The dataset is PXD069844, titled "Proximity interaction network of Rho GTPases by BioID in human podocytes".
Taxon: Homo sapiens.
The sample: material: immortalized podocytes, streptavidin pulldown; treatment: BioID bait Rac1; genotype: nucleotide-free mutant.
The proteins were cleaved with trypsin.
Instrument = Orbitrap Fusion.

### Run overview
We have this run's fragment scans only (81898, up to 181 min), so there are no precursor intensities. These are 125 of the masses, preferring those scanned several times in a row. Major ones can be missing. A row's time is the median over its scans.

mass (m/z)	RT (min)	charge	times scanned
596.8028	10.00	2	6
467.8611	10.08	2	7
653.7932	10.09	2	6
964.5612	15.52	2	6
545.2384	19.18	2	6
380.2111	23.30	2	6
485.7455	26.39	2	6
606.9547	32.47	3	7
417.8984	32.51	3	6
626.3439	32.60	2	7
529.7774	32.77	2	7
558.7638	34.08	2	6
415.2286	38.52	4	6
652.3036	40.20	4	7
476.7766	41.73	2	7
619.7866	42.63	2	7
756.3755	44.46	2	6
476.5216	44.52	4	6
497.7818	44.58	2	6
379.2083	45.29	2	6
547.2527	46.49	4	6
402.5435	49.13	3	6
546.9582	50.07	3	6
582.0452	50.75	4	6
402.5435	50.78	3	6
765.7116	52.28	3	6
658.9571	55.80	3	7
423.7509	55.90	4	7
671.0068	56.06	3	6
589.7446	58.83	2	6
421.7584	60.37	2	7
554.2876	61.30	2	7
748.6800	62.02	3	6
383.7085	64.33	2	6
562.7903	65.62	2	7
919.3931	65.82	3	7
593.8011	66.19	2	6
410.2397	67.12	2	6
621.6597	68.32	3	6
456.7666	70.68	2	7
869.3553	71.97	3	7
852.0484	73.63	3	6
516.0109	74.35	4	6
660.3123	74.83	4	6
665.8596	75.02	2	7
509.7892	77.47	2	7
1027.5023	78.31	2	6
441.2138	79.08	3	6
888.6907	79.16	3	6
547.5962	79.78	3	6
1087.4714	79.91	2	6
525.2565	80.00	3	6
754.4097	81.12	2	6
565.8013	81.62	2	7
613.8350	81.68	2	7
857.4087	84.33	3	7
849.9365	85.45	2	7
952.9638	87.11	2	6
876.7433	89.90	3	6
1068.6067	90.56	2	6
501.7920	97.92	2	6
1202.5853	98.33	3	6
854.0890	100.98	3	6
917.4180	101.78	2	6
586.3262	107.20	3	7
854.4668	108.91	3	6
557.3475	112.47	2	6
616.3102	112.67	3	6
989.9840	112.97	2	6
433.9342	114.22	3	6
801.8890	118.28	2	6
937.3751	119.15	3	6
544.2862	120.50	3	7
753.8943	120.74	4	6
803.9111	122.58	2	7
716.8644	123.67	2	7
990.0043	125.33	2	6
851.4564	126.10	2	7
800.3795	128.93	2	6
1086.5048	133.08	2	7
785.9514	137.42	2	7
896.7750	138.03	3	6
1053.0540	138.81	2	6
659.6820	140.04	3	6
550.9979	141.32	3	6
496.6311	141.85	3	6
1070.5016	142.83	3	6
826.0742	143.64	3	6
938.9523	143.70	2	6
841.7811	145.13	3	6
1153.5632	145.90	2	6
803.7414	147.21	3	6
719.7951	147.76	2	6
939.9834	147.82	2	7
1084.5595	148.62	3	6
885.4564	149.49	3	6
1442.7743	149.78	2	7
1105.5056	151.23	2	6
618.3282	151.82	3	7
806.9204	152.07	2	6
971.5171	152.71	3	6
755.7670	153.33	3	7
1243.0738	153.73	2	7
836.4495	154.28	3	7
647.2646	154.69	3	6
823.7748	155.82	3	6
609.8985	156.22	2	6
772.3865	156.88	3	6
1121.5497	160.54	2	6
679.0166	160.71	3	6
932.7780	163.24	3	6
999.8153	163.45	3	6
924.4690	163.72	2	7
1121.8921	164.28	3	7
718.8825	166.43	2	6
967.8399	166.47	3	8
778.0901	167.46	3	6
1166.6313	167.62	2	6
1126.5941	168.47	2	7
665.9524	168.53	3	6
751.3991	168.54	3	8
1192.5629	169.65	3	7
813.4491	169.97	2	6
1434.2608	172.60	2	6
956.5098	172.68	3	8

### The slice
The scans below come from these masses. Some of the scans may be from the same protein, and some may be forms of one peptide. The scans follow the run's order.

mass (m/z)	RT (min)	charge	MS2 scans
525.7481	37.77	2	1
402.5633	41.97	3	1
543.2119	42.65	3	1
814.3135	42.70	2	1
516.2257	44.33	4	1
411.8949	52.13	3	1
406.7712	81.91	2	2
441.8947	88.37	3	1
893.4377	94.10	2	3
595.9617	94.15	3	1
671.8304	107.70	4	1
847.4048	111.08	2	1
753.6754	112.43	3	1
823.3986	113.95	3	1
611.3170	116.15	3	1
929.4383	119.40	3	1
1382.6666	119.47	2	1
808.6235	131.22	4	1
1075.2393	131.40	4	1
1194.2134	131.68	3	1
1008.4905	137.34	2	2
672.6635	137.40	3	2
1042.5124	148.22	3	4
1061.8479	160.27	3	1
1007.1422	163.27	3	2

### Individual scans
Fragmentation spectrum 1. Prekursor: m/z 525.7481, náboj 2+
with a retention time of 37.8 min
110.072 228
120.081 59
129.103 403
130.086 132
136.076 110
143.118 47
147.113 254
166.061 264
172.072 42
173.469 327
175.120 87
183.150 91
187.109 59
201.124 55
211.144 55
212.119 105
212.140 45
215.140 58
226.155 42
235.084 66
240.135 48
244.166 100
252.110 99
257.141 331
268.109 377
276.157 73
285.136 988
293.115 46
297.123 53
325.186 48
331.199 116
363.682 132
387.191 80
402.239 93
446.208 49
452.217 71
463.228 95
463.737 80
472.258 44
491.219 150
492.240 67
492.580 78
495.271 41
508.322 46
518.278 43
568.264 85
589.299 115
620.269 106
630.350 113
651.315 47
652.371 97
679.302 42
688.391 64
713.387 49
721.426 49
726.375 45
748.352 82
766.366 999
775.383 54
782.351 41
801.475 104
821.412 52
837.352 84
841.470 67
Candidate sequences:
* FHPTYEEK (prob. 98%)
From: Golgi resident protein GCP60 (ACBD3, Q9H3P7)
Identified fragments:
| m/z | ion |
|---|---|
| 147.113 | y(1) |
| 276.157 | y(2) |
| 568.264 | y(4) |
| 766.366 | y(6) |
| 452.217 | y(7)++ |
| 285.136 | b(2) |
| 129.103 | y(1)-H2O |
| 130.086 | y(1)-NH3 |
| 387.191 | y(3)-H2O |
| 748.352 | y(6)-H2O |
| 257.141 | a(2) |
| 293.115 | internal YE |
| 491.219 | internal PTYE |
| 110.072 | imm H |
| 120.081 | imm F |
| 136.076 | imm Y |

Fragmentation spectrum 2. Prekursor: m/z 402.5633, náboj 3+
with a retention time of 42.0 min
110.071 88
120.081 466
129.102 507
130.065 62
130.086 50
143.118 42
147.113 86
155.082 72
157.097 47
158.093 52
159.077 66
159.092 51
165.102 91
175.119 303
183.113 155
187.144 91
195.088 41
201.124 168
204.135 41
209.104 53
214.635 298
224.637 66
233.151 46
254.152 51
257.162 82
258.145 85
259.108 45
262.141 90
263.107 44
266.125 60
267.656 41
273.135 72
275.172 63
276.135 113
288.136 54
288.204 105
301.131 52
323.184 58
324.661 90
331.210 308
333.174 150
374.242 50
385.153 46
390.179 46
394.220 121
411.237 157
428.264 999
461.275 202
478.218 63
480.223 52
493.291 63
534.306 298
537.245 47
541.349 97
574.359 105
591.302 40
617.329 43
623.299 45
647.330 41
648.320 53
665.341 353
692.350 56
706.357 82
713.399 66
Candidate sequences:
* KGHAVGDIPGVR (prob. 99%)
From: Small ribosomal subunit protein uS12 (RPS23, P62266)
Identified fragments:
| m/z | ion |
|---|---|
| 175.119 | y(1) |
| 331.210 | y(3) |
| 428.264 | y(4) |
| 214.635 | y(4)++ |
| 541.349 | y(5) |
| 713.399 | y(7) |
| 323.184 | b(3) |
| 394.220 | b(4) |
| 493.291 | b(5) |
| 665.341 | b(7) |
| 333.174 | b(7)++ |
| 158.093 | y(1)-NH3 |
| 257.162 | y(2)-NH3 |
| 411.237 | y(4)-NH3 |
| 647.330 | b(7)-H2O |
| 324.661 | b(7)-NH3++ |
| 129.102 | internal VG-CO |
| 155.082 | internal PG |
| 157.097 | internal VG |
| 195.088 | internal GH |
| 209.104 | internal HA |
| 254.152 | internal PGV |
| 266.125 | internal GHA |
| 110.071 | imm H |

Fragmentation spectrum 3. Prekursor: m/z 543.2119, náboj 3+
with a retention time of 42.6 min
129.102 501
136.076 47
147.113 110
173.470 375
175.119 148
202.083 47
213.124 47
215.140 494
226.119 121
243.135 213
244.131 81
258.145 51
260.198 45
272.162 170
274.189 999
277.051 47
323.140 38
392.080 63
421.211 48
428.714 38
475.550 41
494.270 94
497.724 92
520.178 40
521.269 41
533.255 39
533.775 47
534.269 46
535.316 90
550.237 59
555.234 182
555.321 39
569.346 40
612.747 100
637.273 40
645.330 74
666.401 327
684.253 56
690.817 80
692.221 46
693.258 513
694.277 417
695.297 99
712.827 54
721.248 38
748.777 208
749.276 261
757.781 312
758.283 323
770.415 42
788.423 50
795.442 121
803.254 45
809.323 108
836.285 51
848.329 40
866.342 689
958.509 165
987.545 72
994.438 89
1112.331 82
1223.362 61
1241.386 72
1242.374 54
Candidate sequences:
* IEC[Carboxymethyl]DDKGDGSC[Carboxymethyl]DVR (prob. 99%)
From: Filamin-A (FLNA, P21333) (or a close relative)
Identified fragments:
| m/z | ion |
|---|---|
| 175.119 | y(1) |
| 274.189 | y(2) |
| 550.237 | y(4) |
| 637.273 | y(5) |
| 694.277 | y(6) |
| 809.323 | y(7) |
| 866.342 | y(8) |
| 994.438 | y(9) |
| 497.724 | y(9)++ |
| 555.234 | y(10)++ |
| 612.747 | y(11)++ |
| 693.258 | y(12)++ |
| 757.781 | y(13)++ |
| 243.135 | b(2) |
| 848.329 | y(8)-H2O |
| 684.253 | y(12)-H2O++ |
| 748.777 | y(13)-H2O++ |
| 749.276 | y(13)-NH3++ |
| 215.140 | a(2) |
| 244.131 | internal DK |
| 277.051 | internal C[Carboxymethyl]D |
| 392.080 | internal C[Carboxymethyl]DD |
| 520.178 | internal C[Carboxymethyl]DDK |
| 758.283 | y(13)++ M+1 |

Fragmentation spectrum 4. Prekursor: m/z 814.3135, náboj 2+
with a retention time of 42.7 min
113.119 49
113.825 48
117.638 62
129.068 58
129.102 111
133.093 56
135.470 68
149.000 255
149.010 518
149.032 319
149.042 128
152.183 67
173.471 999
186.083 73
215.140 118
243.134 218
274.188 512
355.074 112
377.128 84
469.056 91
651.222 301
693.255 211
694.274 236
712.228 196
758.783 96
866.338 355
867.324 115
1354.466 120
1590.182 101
The same neutral mass as scan 3, at another charge and at about the same time. Recurring here: that scan's b(2), y(2), y(6), y(8) and y(12)++.
Candidate sequences:
* IEC[Carboxymethyl]DDKGDGSC[Carboxymethyl]DVR (prob. 90%)
From: Filamin-A (FLNA, P21333) (or a close relative)
Identified fragments:
| m/z | ion |
|---|---|
| 274.188 | y(2) |
| 694.274 | y(6) |
| 866.338 | y(8) |
| 693.255 | y(12)++ |
| 243.134 | b(2) |
| 1354.466 | b(12) |
| 215.140 | a(2) |

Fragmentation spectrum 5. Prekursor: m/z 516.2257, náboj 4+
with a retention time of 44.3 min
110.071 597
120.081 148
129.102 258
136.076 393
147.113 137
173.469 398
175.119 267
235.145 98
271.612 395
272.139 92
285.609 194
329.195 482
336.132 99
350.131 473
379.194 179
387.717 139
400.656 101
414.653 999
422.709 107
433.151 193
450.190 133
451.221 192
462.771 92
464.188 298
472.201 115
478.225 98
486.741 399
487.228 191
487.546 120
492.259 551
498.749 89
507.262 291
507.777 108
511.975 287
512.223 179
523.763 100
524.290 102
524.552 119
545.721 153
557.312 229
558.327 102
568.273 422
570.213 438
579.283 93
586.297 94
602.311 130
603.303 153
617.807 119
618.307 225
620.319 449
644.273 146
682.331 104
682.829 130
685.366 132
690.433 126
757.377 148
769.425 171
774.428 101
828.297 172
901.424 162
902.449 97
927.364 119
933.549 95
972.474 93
Candidate sequences:
* RDC[Carboxymethyl]HEEVYAGSHQYPGR (prob. 99%)
From: Golgi resident protein GCP60 (ACBD3, Q9H3P7)
Identified fragments:
| m/z | ion |
|---|---|
| 175.119 | y(1) |
| 329.195 | y(3) |
| 492.259 | y(4) |
| 620.319 | y(5) |
| 757.377 | y(6) |
| 379.194 | y(6)++ |
| 422.709 | y(7)++ |
| 901.424 | y(8) |
| 451.221 | y(8)++ |
| 972.474 | y(9) |
| 486.741 | y(9)++ |
| 568.273 | y(10)++ |
| 617.807 | y(11)++ |
| 682.331 | y(12)++ |
| 272.139 | b(2) |
| 433.151 | b(3) |
| 570.213 | b(4) |
| 285.609 | b(4)++ |
| 350.131 | b(5)++ |
| 828.297 | b(6) |
| 414.653 | b(6)++ |
| 927.364 | b(7) |
| 464.188 | b(7)++ |
| 545.721 | b(8)++ |
| 478.225 | y(9)-NH3++ |
| 511.975 | precursor-NH3++++ |
| 110.071 | imm H |
| 136.076 | imm Y |
| 512.223 | precursor-NH3++++ M+1 |
| 682.829 | y(12)++ M+1 |

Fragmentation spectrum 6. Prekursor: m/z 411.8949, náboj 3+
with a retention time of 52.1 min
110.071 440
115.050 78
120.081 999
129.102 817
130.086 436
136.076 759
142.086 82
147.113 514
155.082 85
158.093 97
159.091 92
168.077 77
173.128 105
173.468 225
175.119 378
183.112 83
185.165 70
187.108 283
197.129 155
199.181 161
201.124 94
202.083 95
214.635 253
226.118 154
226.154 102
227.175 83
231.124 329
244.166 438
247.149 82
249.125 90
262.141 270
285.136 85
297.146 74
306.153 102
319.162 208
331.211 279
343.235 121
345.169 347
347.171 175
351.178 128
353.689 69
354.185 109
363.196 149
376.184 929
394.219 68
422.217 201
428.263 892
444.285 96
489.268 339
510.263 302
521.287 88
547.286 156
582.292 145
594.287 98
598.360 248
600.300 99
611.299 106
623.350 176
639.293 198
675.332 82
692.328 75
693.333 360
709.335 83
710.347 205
Candidate sequences: unknown

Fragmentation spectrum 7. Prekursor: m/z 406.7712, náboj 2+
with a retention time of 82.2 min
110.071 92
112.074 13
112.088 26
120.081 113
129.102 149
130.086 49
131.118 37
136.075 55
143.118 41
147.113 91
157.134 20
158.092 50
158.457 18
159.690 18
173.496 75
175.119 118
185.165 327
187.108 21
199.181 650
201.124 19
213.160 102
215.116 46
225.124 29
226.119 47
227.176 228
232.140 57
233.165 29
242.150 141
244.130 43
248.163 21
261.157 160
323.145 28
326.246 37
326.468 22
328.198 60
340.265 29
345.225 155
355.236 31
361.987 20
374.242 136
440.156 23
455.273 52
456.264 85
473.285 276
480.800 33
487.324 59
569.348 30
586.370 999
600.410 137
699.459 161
Candidate sequences:
* LILQIGR (prob. 95%)
From: Isoform 2 of UDP-N-acetylglucosamine transferase subunit ALG13 (ALG13, Q9NP73-2) (or a close relative)
Identified fragments:
| m/z | ion |
|---|---|
| 175.119 | y(1) |
| 232.140 | y(2) |
| 345.225 | y(3) |
| 473.285 | y(4) |
| 586.370 | y(5) |
| 699.459 | y(6) |
| 227.176 | b(2) |
| 340.265 | b(3) |
| 158.092 | y(1)-NH3 |
| 215.116 | y(2)-NH3 |
| 328.198 | y(3)-NH3 |
| 455.273 | y(4)-H2O |
| 456.264 | y(4)-NH3 |
| 569.348 | y(5)-NH3 |
| 199.181 | a(2) |
| 242.150 | internal LQ |
| 355.236 | internal ILQ |
| 112.088 | imm R-NH3 |

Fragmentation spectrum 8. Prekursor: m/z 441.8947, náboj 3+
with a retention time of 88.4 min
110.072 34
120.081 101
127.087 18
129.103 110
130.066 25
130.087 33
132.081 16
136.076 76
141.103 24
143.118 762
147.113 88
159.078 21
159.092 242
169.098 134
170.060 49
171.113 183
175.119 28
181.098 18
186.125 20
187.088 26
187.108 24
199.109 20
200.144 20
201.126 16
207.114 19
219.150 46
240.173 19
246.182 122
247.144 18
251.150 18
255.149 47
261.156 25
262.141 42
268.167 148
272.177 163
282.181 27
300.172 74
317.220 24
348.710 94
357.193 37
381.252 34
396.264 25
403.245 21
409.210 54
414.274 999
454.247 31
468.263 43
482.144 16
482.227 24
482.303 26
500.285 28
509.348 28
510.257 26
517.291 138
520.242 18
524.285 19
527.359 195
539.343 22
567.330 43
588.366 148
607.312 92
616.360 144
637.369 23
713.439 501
Candidate sequences: unassigned

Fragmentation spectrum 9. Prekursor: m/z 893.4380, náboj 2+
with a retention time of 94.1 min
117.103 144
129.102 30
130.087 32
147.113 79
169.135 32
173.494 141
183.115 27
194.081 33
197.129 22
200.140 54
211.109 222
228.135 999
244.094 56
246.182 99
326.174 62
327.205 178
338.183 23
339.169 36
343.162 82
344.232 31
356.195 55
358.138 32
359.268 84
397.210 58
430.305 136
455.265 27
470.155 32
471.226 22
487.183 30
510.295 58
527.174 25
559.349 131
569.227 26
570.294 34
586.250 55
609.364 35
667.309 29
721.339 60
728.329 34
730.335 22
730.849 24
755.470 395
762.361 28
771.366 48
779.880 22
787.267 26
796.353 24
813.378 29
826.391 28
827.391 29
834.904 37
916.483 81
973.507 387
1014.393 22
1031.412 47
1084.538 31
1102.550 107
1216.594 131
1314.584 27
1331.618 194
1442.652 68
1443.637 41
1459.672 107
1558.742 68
Candidate sequences:
* VQVQDNEGC[Carboxymethyl]PVEALVK (prob. 99%)
From: Filamin-A (FLNA, P21333)
Identified fragments:
| m/z | ion |
|---|---|
| 147.113 | y(1) |
| 246.182 | y(2) |
| 359.268 | y(3) |
| 430.305 | y(4) |
| 559.349 | y(5) |
| 755.470 | y(7) |
| 916.483 | y(8) |
| 973.507 | y(9) |
| 1102.550 | y(10) |
| 1216.594 | y(11) |
| 1331.618 | y(12) |
| 1459.672 | y(13) |
| 1558.742 | y(14) |
| 779.880 | y(14)++ |
| 228.135 | b(2) |
| 327.205 | b(3) |
| 455.265 | b(4) |
| 570.294 | b(5) |
| 813.378 | b(7) |
| 1031.412 | b(9) |
| 129.102 | y(1)-H2O |
| 130.087 | y(1)-NH3 |
| 1084.538 | y(10)-H2O |
| 1314.584 | y(12)-NH3 |
| 1442.652 | y(13)-NH3 |
| 721.339 | y(13)-H2O++ |
| 771.366 | y(14)-NH3++ |
| 834.904 | y(15)-H2O++ |
| 211.109 | b(2)-NH3 |
| 667.309 | b(6)-NH3 |
| 796.353 | b(7)-NH3 |
| 1014.393 | b(9)-NH3 |
| 200.140 | a(2) |
| 169.135 | internal PV-CO |
| 197.129 | internal PV |
| 244.094 | internal QD |
| 326.174 | internal PVE |
| 343.162 | internal VQD |
| 356.195 | internal QVQ |
| 358.138 | internal QDN |
| 397.210 | internal PVEA |
| 487.183 | internal QDNE |
| 510.295 | internal PVEAL |
| 609.364 | internal PVEALV |

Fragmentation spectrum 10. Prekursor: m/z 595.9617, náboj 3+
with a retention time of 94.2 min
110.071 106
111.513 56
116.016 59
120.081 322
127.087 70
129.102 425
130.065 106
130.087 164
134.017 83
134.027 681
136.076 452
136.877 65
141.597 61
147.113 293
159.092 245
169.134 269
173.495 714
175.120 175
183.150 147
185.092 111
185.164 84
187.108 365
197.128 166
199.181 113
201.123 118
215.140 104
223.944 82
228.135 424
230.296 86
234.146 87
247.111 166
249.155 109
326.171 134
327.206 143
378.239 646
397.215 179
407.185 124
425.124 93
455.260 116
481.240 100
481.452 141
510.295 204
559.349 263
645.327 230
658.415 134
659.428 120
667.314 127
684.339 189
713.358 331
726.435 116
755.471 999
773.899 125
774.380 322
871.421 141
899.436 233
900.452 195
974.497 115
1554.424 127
Same neutral mass as scan 9, at another charge and at about the same time. Shared peaks include scan 9's b(2), b(3), b(4), y(1), y(5) and y(7).
Candidate sequences:
* VQVQDNEGC[Carboxymethyl]PVEALVK (prob. 99%)
From: Filamin-A (FLNA, P21333)
Identified fragments:
| m/z | ion |
|---|---|
| 147.113 | y(1) |
| 559.349 | y(5) |
| 658.415 | y(6) |
| 755.471 | y(7) |
| 378.239 | y(7)++ |
| 228.135 | b(2) |
| 327.206 | b(3) |
| 455.260 | b(4) |
| 684.339 | b(6) |
| 129.102 | y(1)-H2O |
| 130.087 | y(1)-NH3 |
| 667.314 | b(6)-NH3 |
| 326.171 | internal PVE |
| 510.295 | internal PVEAL |

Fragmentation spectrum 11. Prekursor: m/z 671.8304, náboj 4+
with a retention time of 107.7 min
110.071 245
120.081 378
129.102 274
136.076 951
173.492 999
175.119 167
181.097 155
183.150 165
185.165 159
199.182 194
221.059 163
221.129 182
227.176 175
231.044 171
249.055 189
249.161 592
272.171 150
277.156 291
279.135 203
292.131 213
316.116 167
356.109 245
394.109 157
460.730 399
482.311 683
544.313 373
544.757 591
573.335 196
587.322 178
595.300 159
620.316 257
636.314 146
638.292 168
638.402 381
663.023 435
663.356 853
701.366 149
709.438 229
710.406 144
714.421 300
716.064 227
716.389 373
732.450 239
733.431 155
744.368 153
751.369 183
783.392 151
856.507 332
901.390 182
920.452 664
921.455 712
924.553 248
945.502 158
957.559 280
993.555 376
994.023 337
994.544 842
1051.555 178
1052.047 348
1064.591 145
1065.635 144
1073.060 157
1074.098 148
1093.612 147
Candidate sequences:
* C[Carboxymethyl]SYQPTMEGVHTVHVTFAGVPIPR (prob. 90%)
From: Filamin-A (FLNA, P21333)
Identified fragments:
| m/z | ion |
|---|---|
| 175.119 | y(1) |
| 272.171 | y(2) |
| 482.311 | y(4) |
| 638.402 | y(6) |
| 709.438 | y(7) |
| 856.507 | y(8) |
| 957.559 | y(9) |
| 1073.060 | y(20)++ |
| 249.055 | b(2) |
| 231.044 | b(2)-H2O |
| 394.109 | b(3)-H2O |
| 221.059 | a(2) |
| 110.071 | imm H |
| 120.081 | imm F |
| 136.076 | imm Y |
Looks chimeric with: APEEPNIQVNPLGIPVNSK [z=3] - y(5) 544.313, y(7) 714.421, b(7) 751.369, y(9) 924.553

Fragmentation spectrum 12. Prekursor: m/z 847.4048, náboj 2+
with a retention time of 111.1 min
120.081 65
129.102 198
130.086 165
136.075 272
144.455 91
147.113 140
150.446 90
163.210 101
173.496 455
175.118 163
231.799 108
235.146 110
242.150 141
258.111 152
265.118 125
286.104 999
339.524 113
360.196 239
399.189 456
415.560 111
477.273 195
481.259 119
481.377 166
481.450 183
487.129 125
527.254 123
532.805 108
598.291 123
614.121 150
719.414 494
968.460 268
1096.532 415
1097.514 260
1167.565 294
Candidate sequences:
* [Formyl]-ADALQAGASQFETSAAK (prob. 40%)
* something unlisted (prob. 60%)
From: Vesicle-associated membrane protein 3 (VAMP3, Q15836) (or a close relative), if the peptide is right
Identified fragments:
| m/z | ion |
|---|---|
| 147.113 | y(1) |
| 477.273 | y(5) |
| 968.460 | y(9) |
| 1096.532 | y(11) |
| 1167.565 | y(12) |
| 286.104 | b(3) |
| 399.189 | b(4) |
| 527.254 | b(5) |
| 598.291 | b(6) |
| 129.102 | y(1)-H2O |
| 130.086 | y(1)-NH3 |
| 258.111 | a(3) |
| 242.150 | internal LQ |
| 120.081 | imm F |

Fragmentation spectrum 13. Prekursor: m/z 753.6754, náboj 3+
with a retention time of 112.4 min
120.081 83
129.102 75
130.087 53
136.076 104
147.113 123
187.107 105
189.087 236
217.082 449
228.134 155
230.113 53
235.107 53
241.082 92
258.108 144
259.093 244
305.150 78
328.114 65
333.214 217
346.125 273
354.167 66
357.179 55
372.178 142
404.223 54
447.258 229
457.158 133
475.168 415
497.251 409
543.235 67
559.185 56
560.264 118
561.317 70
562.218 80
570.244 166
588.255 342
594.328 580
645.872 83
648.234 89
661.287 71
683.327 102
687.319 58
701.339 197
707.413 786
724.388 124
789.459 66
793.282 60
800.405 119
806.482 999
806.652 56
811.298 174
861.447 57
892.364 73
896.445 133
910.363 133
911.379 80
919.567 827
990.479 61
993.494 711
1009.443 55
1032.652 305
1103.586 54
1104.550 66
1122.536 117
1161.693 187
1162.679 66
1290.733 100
Candidate sequences:
* DGSC[Carboxymethyl]GVAYVVQEPGDYEVSVK (prob. 99%)
From: Filamin-A (FLNA, P21333)
Identified fragments:
| m/z | ion |
|---|---|
| 147.113 | y(1) |
| 333.214 | y(3) |
| 561.317 | y(5) |
| 724.388 | y(6) |
| 896.445 | y(8) |
| 993.494 | y(9) |
| 497.251 | y(9)++ |
| 1122.536 | y(10) |
| 648.234 | b(7) |
| 811.298 | b(8) |
| 910.363 | b(9) |
| 1009.443 | b(10) |
| 129.102 | y(1)-H2O |
| 130.087 | y(1)-NH3 |
| 559.185 | b(6)-H2O |
| 793.282 | b(8)-H2O |
| 892.364 | b(9)-H2O |
| 228.134 | internal GVA |
| 357.179 | internal VQE |
| 562.218 | internal PGDYE |
| 661.287 | internal PGDYEV |
| 136.076 | imm Y |

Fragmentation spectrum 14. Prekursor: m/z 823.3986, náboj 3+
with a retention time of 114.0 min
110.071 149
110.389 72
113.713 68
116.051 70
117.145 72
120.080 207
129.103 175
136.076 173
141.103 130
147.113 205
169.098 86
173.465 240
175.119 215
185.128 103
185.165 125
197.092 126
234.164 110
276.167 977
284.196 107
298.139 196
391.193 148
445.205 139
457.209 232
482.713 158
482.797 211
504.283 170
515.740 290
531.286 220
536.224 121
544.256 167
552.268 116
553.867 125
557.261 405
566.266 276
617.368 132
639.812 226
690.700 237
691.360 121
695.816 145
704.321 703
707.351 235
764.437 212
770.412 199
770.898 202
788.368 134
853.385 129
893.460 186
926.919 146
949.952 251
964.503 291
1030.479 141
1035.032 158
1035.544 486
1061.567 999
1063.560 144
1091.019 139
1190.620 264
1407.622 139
Candidate sequences:
* [Formyl]-VSGQGLHEGHTFEPAEFIIDTR (prob. 85%)
* something unlisted (prob. 15%)
From: Filamin-A (FLNA, P21333)
Identified fragments:
| m/z | ion |
|---|---|
| 175.119 | y(1) |
| 276.167 | y(2) |
| 391.193 | y(3) |
| 504.283 | y(4) |
| 617.368 | y(5) |
| 764.437 | y(6) |
| 893.460 | y(7) |
| 964.503 | y(8) |
| 1061.567 | y(9) |
| 531.286 | y(9)++ |
| 1190.620 | y(10) |
| 949.952 | y(16)++ |
| 457.209 | b(5) |
| 707.351 | b(7) |
| 1030.479 | b(10) |
| 515.740 | b(10)++ |
| 566.266 | b(11)++ |
| 1407.622 | b(13) |
| 704.321 | b(13)++ |
| 788.368 | b(15)++ |
| 197.092 | b(2)-H2O |
| 552.268 | b(6)-H2O |
| 557.261 | b(11)-H2O++ |
| 695.816 | b(13)-NH3++ |
| 141.103 | internal PA-CO |
| 169.098 | internal PA |
| 298.139 | internal EPA |
| 110.071 | imm H |
| 120.080 | imm F |

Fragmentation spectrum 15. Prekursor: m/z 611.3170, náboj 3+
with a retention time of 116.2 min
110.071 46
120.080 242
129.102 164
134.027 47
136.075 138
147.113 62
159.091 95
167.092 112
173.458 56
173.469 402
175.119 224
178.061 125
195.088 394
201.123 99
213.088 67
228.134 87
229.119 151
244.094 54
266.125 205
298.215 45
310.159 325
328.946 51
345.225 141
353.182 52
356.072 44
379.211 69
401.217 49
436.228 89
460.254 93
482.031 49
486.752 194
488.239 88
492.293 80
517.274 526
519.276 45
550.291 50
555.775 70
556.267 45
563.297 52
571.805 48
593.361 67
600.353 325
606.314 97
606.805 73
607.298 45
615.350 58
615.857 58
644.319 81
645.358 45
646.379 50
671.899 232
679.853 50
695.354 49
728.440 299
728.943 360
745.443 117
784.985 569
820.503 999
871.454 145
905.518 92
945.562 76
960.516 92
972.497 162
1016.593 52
Candidate sequences:
* LDVQFSGLTK[Biotin]GDAVR (prob. 90%)
From: Filamin-A (FLNA, P21333)
Identified fragments:
| m/z | ion |
|---|---|
| 175.119 | y(1) |
| 345.225 | y(3) |
| 460.254 | y(4) |
| 517.274 | y(5) |
| 871.454 | y(6) |
| 436.228 | y(6)++ |
| 972.497 | y(7) |
| 486.752 | y(7)++ |
| 571.805 | y(9)++ |
| 229.119 | b(2) |
| 563.297 | y(9)-NH3++ |
| 606.314 | y(10)-H2O++ |
| 606.805 | y(10)-NH3++ |
| 679.853 | y(11)-H2O++ |
| 201.123 | a(2) |
| 244.094 | internal GDA |
| 120.080 | imm F |

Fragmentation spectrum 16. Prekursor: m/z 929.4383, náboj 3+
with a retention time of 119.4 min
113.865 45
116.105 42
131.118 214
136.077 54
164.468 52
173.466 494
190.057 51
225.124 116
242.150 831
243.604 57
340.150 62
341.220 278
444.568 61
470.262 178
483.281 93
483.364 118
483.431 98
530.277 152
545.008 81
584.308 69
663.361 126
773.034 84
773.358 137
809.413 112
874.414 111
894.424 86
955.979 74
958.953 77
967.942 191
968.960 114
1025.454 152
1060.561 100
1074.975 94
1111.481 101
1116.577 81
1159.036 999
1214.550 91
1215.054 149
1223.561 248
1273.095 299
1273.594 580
Candidate sequences:
* LQVEPAVDTSGVQC[Carboxymethyl]YGPGIEGQGVFR + a sodium ion in place of a proton (+21.982 Da) (site open) (prob. 40%)
* something unlisted (prob. 60%)
From: Filamin-A (FLNA, P21333), if the peptide is right
Identified fragments:
| m/z | ion |
|---|---|
| 663.361 | y(6) |
| 530.277 | y(10)++ |
| 1116.577 | y(11) |
| 1025.454 | y(19)++ |
| 1074.975 | y(20)++ |
| 1159.036 | y(22)++ |
| 1223.561 | y(23)++ |
| 1273.095 | y(24)++ |
| 242.150 | b(2) |
| 341.220 | b(3) |
| 470.262 | b(4) |
| 874.414 | b(8) |
| 1214.550 | y(23)-H2O++ |
| 1215.054 | y(23)-NH3++ |
| 225.124 | b(2)-NH3 |
| 136.077 | imm Y |
| 1273.594 | y(24)++ M+1 |

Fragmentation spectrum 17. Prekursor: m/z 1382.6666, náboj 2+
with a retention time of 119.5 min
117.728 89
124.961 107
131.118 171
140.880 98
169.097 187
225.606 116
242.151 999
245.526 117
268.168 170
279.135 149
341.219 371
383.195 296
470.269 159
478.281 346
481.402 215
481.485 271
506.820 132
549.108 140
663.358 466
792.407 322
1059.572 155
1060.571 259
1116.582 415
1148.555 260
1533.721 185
Candidate sequences:
* LQVEPAVDTSGVQC[Carboxymethyl]YGPGIEGQGVFR (prob. 90%)
From: Filamin-A (FLNA, P21333)
Identified fragments:
| m/z | ion |
|---|---|
| 478.281 | y(4) |
| 663.358 | y(6) |
| 792.407 | y(7) |
| 1059.572 | y(10) |
| 1116.582 | y(11) |
| 242.151 | b(2) |
| 341.219 | b(3) |
| 470.269 | b(4) |
| 169.097 | internal PA |
| 268.168 | internal PAV |
| 383.195 | internal PAVD |

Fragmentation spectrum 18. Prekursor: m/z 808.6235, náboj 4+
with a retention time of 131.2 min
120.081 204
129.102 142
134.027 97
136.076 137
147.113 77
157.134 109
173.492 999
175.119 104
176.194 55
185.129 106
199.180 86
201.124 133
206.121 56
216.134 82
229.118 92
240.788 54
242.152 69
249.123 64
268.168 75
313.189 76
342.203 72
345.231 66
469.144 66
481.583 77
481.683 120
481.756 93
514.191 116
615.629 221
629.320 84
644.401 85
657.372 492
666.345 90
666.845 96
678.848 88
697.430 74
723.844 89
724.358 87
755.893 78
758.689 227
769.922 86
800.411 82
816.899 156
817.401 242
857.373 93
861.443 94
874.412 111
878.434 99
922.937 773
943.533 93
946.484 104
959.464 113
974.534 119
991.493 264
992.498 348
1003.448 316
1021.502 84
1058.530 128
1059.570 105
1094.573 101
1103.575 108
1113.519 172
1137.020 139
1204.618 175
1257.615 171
Candidate sequences:
* ALGALVDSC[Carboxymethyl]APGLC[Carboxymethyl]PDWDSWDASKPVTNAR (prob. 90%)
From: Filamin-A (FLNA, P21333)
Identified fragments:
| m/z | ion |
|---|---|
| 175.119 | y(1) |
| 657.372 | y(6) |
| 943.533 | y(9) |
| 666.345 | y(12)++ |
| 723.844 | y(13)++ |
| 816.899 | y(14)++ |
| 874.412 | y(15)++ |
| 922.937 | y(16)++ |
| 615.629 | y(16)+++ |
| 1003.448 | y(17)++ |
| 1137.020 | y(20)++ |
| 185.129 | b(2) |
| 242.152 | b(3) |
| 313.189 | b(4) |
| 959.464 | b(10) |
| 1113.519 | b(12) |
| 157.134 | a(2) |
| 268.168 | internal PGL |
| 666.845 | y(12)++ M+1 |
| 817.401 | y(14)++ M+1 |

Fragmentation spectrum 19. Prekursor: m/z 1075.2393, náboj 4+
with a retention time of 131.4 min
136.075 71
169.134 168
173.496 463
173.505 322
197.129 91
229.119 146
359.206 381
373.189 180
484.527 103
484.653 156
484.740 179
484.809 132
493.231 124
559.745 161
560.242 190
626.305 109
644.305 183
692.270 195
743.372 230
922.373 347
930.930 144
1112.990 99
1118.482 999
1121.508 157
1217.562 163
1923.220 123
Candidate sequences:
* VEYTPYEEGLHSVDVTYDGSPVPSSPFQVPVTEGC[Carboxymethyl]DPSR (prob. 60%)
* something unlisted (prob. 40%)
From: Filamin-A (FLNA, P21333), if the peptide is right
Identified fragments:
| m/z | ion |
|---|---|
| 359.206 | y(3) |
| 692.270 | y(6) |
| 1118.482 | y(10) |
| 559.745 | y(10)++ |
| 1217.562 | y(11) |
| 930.930 | y(17)++ |
| 229.119 | b(2) |
| 493.231 | b(4) |
| 1121.508 | b(20)++ |
| 169.134 | internal PV-CO |
| 197.129 | internal PV |
| 373.189 | internal PFQ |
| 644.305 | internal PSSPFQ |
| 136.075 | imm Y |
| 560.242 | y(10)++ M+1 |

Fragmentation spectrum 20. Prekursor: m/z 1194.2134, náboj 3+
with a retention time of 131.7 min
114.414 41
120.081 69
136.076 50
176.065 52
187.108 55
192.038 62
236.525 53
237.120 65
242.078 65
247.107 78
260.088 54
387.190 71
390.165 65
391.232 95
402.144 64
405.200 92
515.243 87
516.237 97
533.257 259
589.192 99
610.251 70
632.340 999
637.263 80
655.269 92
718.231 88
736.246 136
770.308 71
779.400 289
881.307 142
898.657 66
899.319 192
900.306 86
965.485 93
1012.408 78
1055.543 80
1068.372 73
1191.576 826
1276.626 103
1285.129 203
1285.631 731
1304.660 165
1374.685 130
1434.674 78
Candidate sequences:
* DGSC[Carboxymethyl]SVEYIPYEAGTYSLNVTYGGHQVPGSPFK (prob. 60%)
* something unlisted (prob. 40%)
From: Filamin-A (FLNA, P21333), if the peptide is right
Identified fragments:
| m/z | ion |
|---|---|
| 391.232 | y(3) |
| 632.340 | y(6) |
| 1374.685 | y(13) |
| 1285.129 | y(24)++ |
| 260.088 | b(3) |
| 736.246 | b(7) |
| 899.319 | b(8) |
| 1012.408 | b(9) |
| 1276.626 | y(24)-NH3++ |
| 242.078 | b(3)-H2O |
| 589.192 | b(6)-H2O |
| 718.231 | b(7)-H2O |
| 881.307 | b(8)-H2O |
| 390.165 | internal PYE |
| 120.081 | imm F |
| 136.076 | imm Y |

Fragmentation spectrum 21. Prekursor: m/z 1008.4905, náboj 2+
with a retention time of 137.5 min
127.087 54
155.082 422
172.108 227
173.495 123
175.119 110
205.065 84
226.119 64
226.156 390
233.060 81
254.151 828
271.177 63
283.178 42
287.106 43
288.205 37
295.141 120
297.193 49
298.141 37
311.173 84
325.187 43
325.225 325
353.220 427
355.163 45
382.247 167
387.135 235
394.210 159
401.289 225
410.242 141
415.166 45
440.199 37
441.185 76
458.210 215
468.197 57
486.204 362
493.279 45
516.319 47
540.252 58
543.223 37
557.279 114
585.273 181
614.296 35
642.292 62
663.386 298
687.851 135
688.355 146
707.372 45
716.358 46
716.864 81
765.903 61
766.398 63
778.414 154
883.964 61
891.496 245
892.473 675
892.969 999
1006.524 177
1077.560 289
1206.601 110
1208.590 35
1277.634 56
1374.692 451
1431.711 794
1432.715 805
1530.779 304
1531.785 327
Candidate sequences:
* C[Carboxymethyl]APGVVGPAEADIDFDIIR (prob. 99%)
From: Filamin-A (FLNA, P21333)
Identified fragments:
| m/z | ion |
|---|---|
| 175.119 | y(1) |
| 288.205 | y(2) |
| 401.289 | y(3) |
| 516.319 | y(4) |
| 663.386 | y(5) |
| 778.414 | y(6) |
| 891.496 | y(7) |
| 1006.524 | y(8) |
| 1077.560 | y(9) |
| 1206.601 | y(10) |
| 1277.634 | y(11) |
| 1374.692 | y(12) |
| 687.851 | y(12)++ |
| 1431.711 | y(13) |
| 716.358 | y(13)++ |
| 1530.779 | y(14) |
| 765.903 | y(14)++ |
| 892.473 | y(17)++ |
| 233.060 | b(2) |
| 387.135 | b(4) |
| 486.204 | b(5) |
| 585.273 | b(6) |
| 642.292 | b(7) |
| 271.177 | y(2)-NH3 |
| 883.964 | y(17)-NH3++ |
| 468.197 | b(5)-H2O |
| 205.065 | a(2) |
| 458.210 | a(5) |
| 557.279 | a(6) |
| 614.296 | a(7) |
| 127.087 | internal PG-CO |
| 155.082 | internal PG |
| 226.119 | internal APG |
| 254.151 | internal PGV |
| 298.141 | internal PAE |
| 325.187 | internal APGV |
| 353.220 | internal PGVV |
| 355.163 | internal GPAE |
| 410.242 | internal PGVVG |
| 688.355 | y(12)++ M+1 |
| 766.398 | y(14)++ M+1 |
| 892.969 | y(17)++ M+1 |
| 1432.715 | y(13) M+1 |
| 1531.785 | y(14) M+1 |

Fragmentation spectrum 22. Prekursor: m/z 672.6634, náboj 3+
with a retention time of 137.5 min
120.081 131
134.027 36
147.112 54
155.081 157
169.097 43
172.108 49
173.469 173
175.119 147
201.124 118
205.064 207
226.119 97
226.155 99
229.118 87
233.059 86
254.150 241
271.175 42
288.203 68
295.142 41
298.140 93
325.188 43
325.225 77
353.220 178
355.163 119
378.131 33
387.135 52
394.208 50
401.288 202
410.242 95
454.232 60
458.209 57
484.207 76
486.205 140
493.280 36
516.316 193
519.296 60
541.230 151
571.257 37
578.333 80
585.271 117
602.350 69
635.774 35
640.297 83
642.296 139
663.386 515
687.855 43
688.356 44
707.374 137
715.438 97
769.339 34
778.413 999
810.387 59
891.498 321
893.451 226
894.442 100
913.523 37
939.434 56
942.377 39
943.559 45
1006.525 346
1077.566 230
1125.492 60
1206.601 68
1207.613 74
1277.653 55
Same neutral mass as scan 21, at another charge and at about the same time. Recurring here: that scan's y(5), y(6), y(7), y(8), y(9), y(10), y(11) and y(12)++.
Candidate sequences:
* C[Carboxymethyl]APGVVGPAEADIDFDIIR (prob. 99%)
From: Filamin-A (FLNA, P21333)
Identified fragments:
| m/z | ion |
|---|---|
| 175.119 | y(1) |
| 288.203 | y(2) |
| 401.288 | y(3) |
| 516.316 | y(4) |
| 663.386 | y(5) |
| 778.413 | y(6) |
| 891.498 | y(7) |
| 1006.525 | y(8) |
| 1077.566 | y(9) |
| 1206.601 | y(10) |
| 1277.653 | y(11) |
| 687.855 | y(12)++ |
| 233.059 | b(2) |
| 387.135 | b(4) |
| 486.205 | b(5) |
| 585.271 | b(6) |
| 642.296 | b(7) |
| 810.387 | b(9) |
| 939.434 | b(10) |
| 1125.492 | b(12) |
| 271.175 | y(2)-NH3 |
| 134.027 | a(1) |
| 205.064 | a(2) |
| 458.209 | a(5) |
| 155.081 | internal PG |
| 169.097 | internal AP |
| 201.124 | internal DI-CO |
| 226.119 | internal APG |
| 229.118 | internal DI |
| 254.150 | internal PGV |
| 298.140 | internal PAE |
| 325.188 | internal APGV |
| 353.220 | internal PGVV |
| 355.163 | internal GPAE |
| 378.131 | internal DFD |
| 410.242 | internal PGVVG |
| 484.207 | internal PAEAD |
| 120.081 | imm F |
| 688.356 | y(12)++ M+1 |
| 1207.613 | y(10) M+1 |

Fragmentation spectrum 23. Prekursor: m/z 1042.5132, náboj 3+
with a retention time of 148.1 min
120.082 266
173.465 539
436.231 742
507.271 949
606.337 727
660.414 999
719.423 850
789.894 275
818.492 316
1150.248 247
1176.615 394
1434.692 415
Candidate sequences:
* KITAFVPNDGC[Carboxymethyl]LNFIEENDEVLVAGFGR (prob. 90%)
From: Small ribosomal subunit protein uS12 (RPS23, P62266)
Identified fragments:
| m/z | ion |
|---|---|
| 436.231 | y(4) |
| 507.271 | y(5) |
| 606.337 | y(6) |
| 719.423 | y(7) |
| 818.492 | y(8) |
| 1176.615 | y(11) |
| 1434.692 | y(13) |
| 660.414 | b(6) |
| 789.894 | b(14)++ |
| 120.082 | imm F |

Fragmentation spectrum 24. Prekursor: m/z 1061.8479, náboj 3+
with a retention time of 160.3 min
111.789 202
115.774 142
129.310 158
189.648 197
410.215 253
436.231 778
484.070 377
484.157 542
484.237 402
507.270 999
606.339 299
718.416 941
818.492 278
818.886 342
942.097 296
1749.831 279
Candidate sequences:
* K[Carboxymethyl]ITAFVPNDGC[Carboxymethyl]LNFIEENDEVLVAGFGR (prob. 35%)
* something unlisted (prob. 65%)
From: Small ribosomal subunit protein uS12 (RPS23, P62266), if the peptide is right
Identified fragments:
| m/z | ion |
|---|---|
| 436.231 | y(4) |
| 507.270 | y(5) |
| 606.339 | y(6) |
| 818.492 | y(8) |
| 718.416 | b(6) |
| 818.886 | b(14)++ |

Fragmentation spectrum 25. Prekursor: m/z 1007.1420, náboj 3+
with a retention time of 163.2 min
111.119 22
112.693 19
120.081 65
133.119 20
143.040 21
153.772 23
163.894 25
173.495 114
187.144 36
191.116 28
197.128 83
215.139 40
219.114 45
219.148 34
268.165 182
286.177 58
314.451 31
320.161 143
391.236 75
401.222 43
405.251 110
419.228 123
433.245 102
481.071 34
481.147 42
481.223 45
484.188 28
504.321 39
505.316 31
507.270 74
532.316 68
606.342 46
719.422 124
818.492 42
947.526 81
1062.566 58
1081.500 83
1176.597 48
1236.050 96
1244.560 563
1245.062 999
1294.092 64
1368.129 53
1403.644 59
Candidate sequences:
* ITAFVPNDGC[Carboxymethyl]LNFIEENDEVLVAGFGR plus a sodium ion in place of a proton (+21.982 Da), site not determined (prob. 40%)
* something unlisted (prob. 60%)
From: Small ribosomal subunit protein uS12 (RPS23, P62266), if the peptide is right
Identified fragments:
| m/z | ion |
|---|---|
| 507.270 | y(5) |
| 606.342 | y(6) |
| 719.422 | y(7) |
| 818.492 | y(8) |
| 947.526 | y(9) |
| 1062.566 | y(10) |
| 1176.597 | y(11) |
| 1081.500 | y(19)++ |
| 1244.560 | y(22)++ |
| 1294.092 | y(23)++ |
| 215.139 | b(2) |
| 286.177 | b(3) |
| 433.245 | b(4) |
| 532.316 | b(5) |
| 1236.050 | y(22)-NH3++ |
| 197.128 | b(2)-H2O |
| 268.165 | b(3)-H2O |
| 187.144 | a(2) |
| 405.251 | a(4) |
| 504.321 | a(5) |
| 191.116 | internal AF-CO |
| 219.114 | internal AF |
| 320.161 | internal TAF |
| 419.228 | internal TAFV |
| 120.081 | imm F |
| 1245.062 | y(22)++ M+1 |

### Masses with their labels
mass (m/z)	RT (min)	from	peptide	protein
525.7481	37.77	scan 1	FHPTYEEK	ACBD3
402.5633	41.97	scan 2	KGHAVGDIPGVR	RPS23
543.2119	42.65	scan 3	IEC[Carboxymethyl]DDKGDGSC[Carboxymethyl]DVR	FLNA (or a close relative)
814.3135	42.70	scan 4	IEC[Carboxymethyl]DDKGDGSC[Carboxymethyl]DVR	FLNA (or a close relative)
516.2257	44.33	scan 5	RDC[Carboxymethyl]HEEVYAGSHQYPGR	ACBD3
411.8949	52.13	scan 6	unlabelled	-
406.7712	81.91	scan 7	LILQIGR	ALG13 (or a close relative)
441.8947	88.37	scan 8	unlabelled	-
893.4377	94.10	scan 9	VQVQDNEGC[Carboxymethyl]PVEALVK	FLNA
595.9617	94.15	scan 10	VQVQDNEGC[Carboxymethyl]PVEALVK	FLNA
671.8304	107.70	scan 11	C[Carboxymethyl]SYQPTMEGVHTVHVTFAGVPIPR	FLNA
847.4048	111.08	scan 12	[Formyl]-ADALQAGASQFETSAAK (only a guess)	VAMP3 (or a close relative), if the peptide is right
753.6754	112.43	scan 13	DGSC[Carboxymethyl]GVAYVVQEPGDYEVSVK	FLNA
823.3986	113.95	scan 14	[Formyl]-VSGQGLHEGHTFEPAEFIIDTR	FLNA
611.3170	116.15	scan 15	LDVQFSGLTK[Biotin]GDAVR	FLNA
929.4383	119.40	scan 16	LQVEPAVDTSGVQC[Carboxymethyl]YGPGIEGQGVFR with a sodium ion in place of a proton (+21.982 Da); the site is not settled (only a guess)	FLNA, if the peptide is right
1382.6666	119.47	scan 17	LQVEPAVDTSGVQC[Carboxymethyl]YGPGIEGQGVFR	FLNA
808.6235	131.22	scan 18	ALGALVDSC[Carboxymethyl]APGLC[Carboxymethyl]PDWDSWDASKPVTNAR	FLNA
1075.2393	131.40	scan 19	VEYTPYEEGLHSVDVTYDGSPVPSSPFQVPVTEGC[Carboxymethyl]DPSR (uncertain)	FLNA, if the peptide is right
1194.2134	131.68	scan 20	DGSC[Carboxymethyl]SVEYIPYEAGTYSLNVTYGGHQVPGSPFK (uncertain)	FLNA, if the peptide is right
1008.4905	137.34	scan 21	C[Carboxymethyl]APGVVGPAEADIDFDIIR	FLNA
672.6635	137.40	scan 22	C[Carboxymethyl]APGVVGPAEADIDFDIIR	FLNA
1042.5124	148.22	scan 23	KITAFVPNDGC[Carboxymethyl]LNFIEENDEVLVAGFGR	RPS23
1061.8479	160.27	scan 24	K[Carboxymethyl]ITAFVPNDGC[Carboxymethyl]LNFIEENDEVLVAGFGR (only a guess)	RPS23, if the peptide is right
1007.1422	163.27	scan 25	ITAFVPNDGC[Carboxymethyl]LNFIEENDEVLVAGFGR with a sodium ion in place of a proton (+21.982 Da); the site is not settled (only a guess)	RPS23, if the peptide is right

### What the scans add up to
- Scans 1 and 5: 2 peptides of Golgi resident protein GCP60 (ACBD3, Q9H3P7). These scans cover residues 102-109 and 485-501 of its 528 residues.
- Scans 2 and 23: 2 peptides of Small ribosomal subunit protein uS12 (RPS23, P62266). These scans cover residues 80-119 of its 143 residues. Scans 24 and 25 may belong here too.
- Scans 3, 4, 9, 10, 11, 13, 14, 15, 17, 18, 21 and 22: 9 peptides of Filamin-A (FLNA, P21333). These scans cover residues 197-226, 444-467, 621-634, 709-724, 810-828, 907-921, 1247-1272, 2052-2073 and 2290-2310 of its 2647 residues. 1 of the peptides could also come from a close relative. Scans 16, 19 and 20 may belong here too.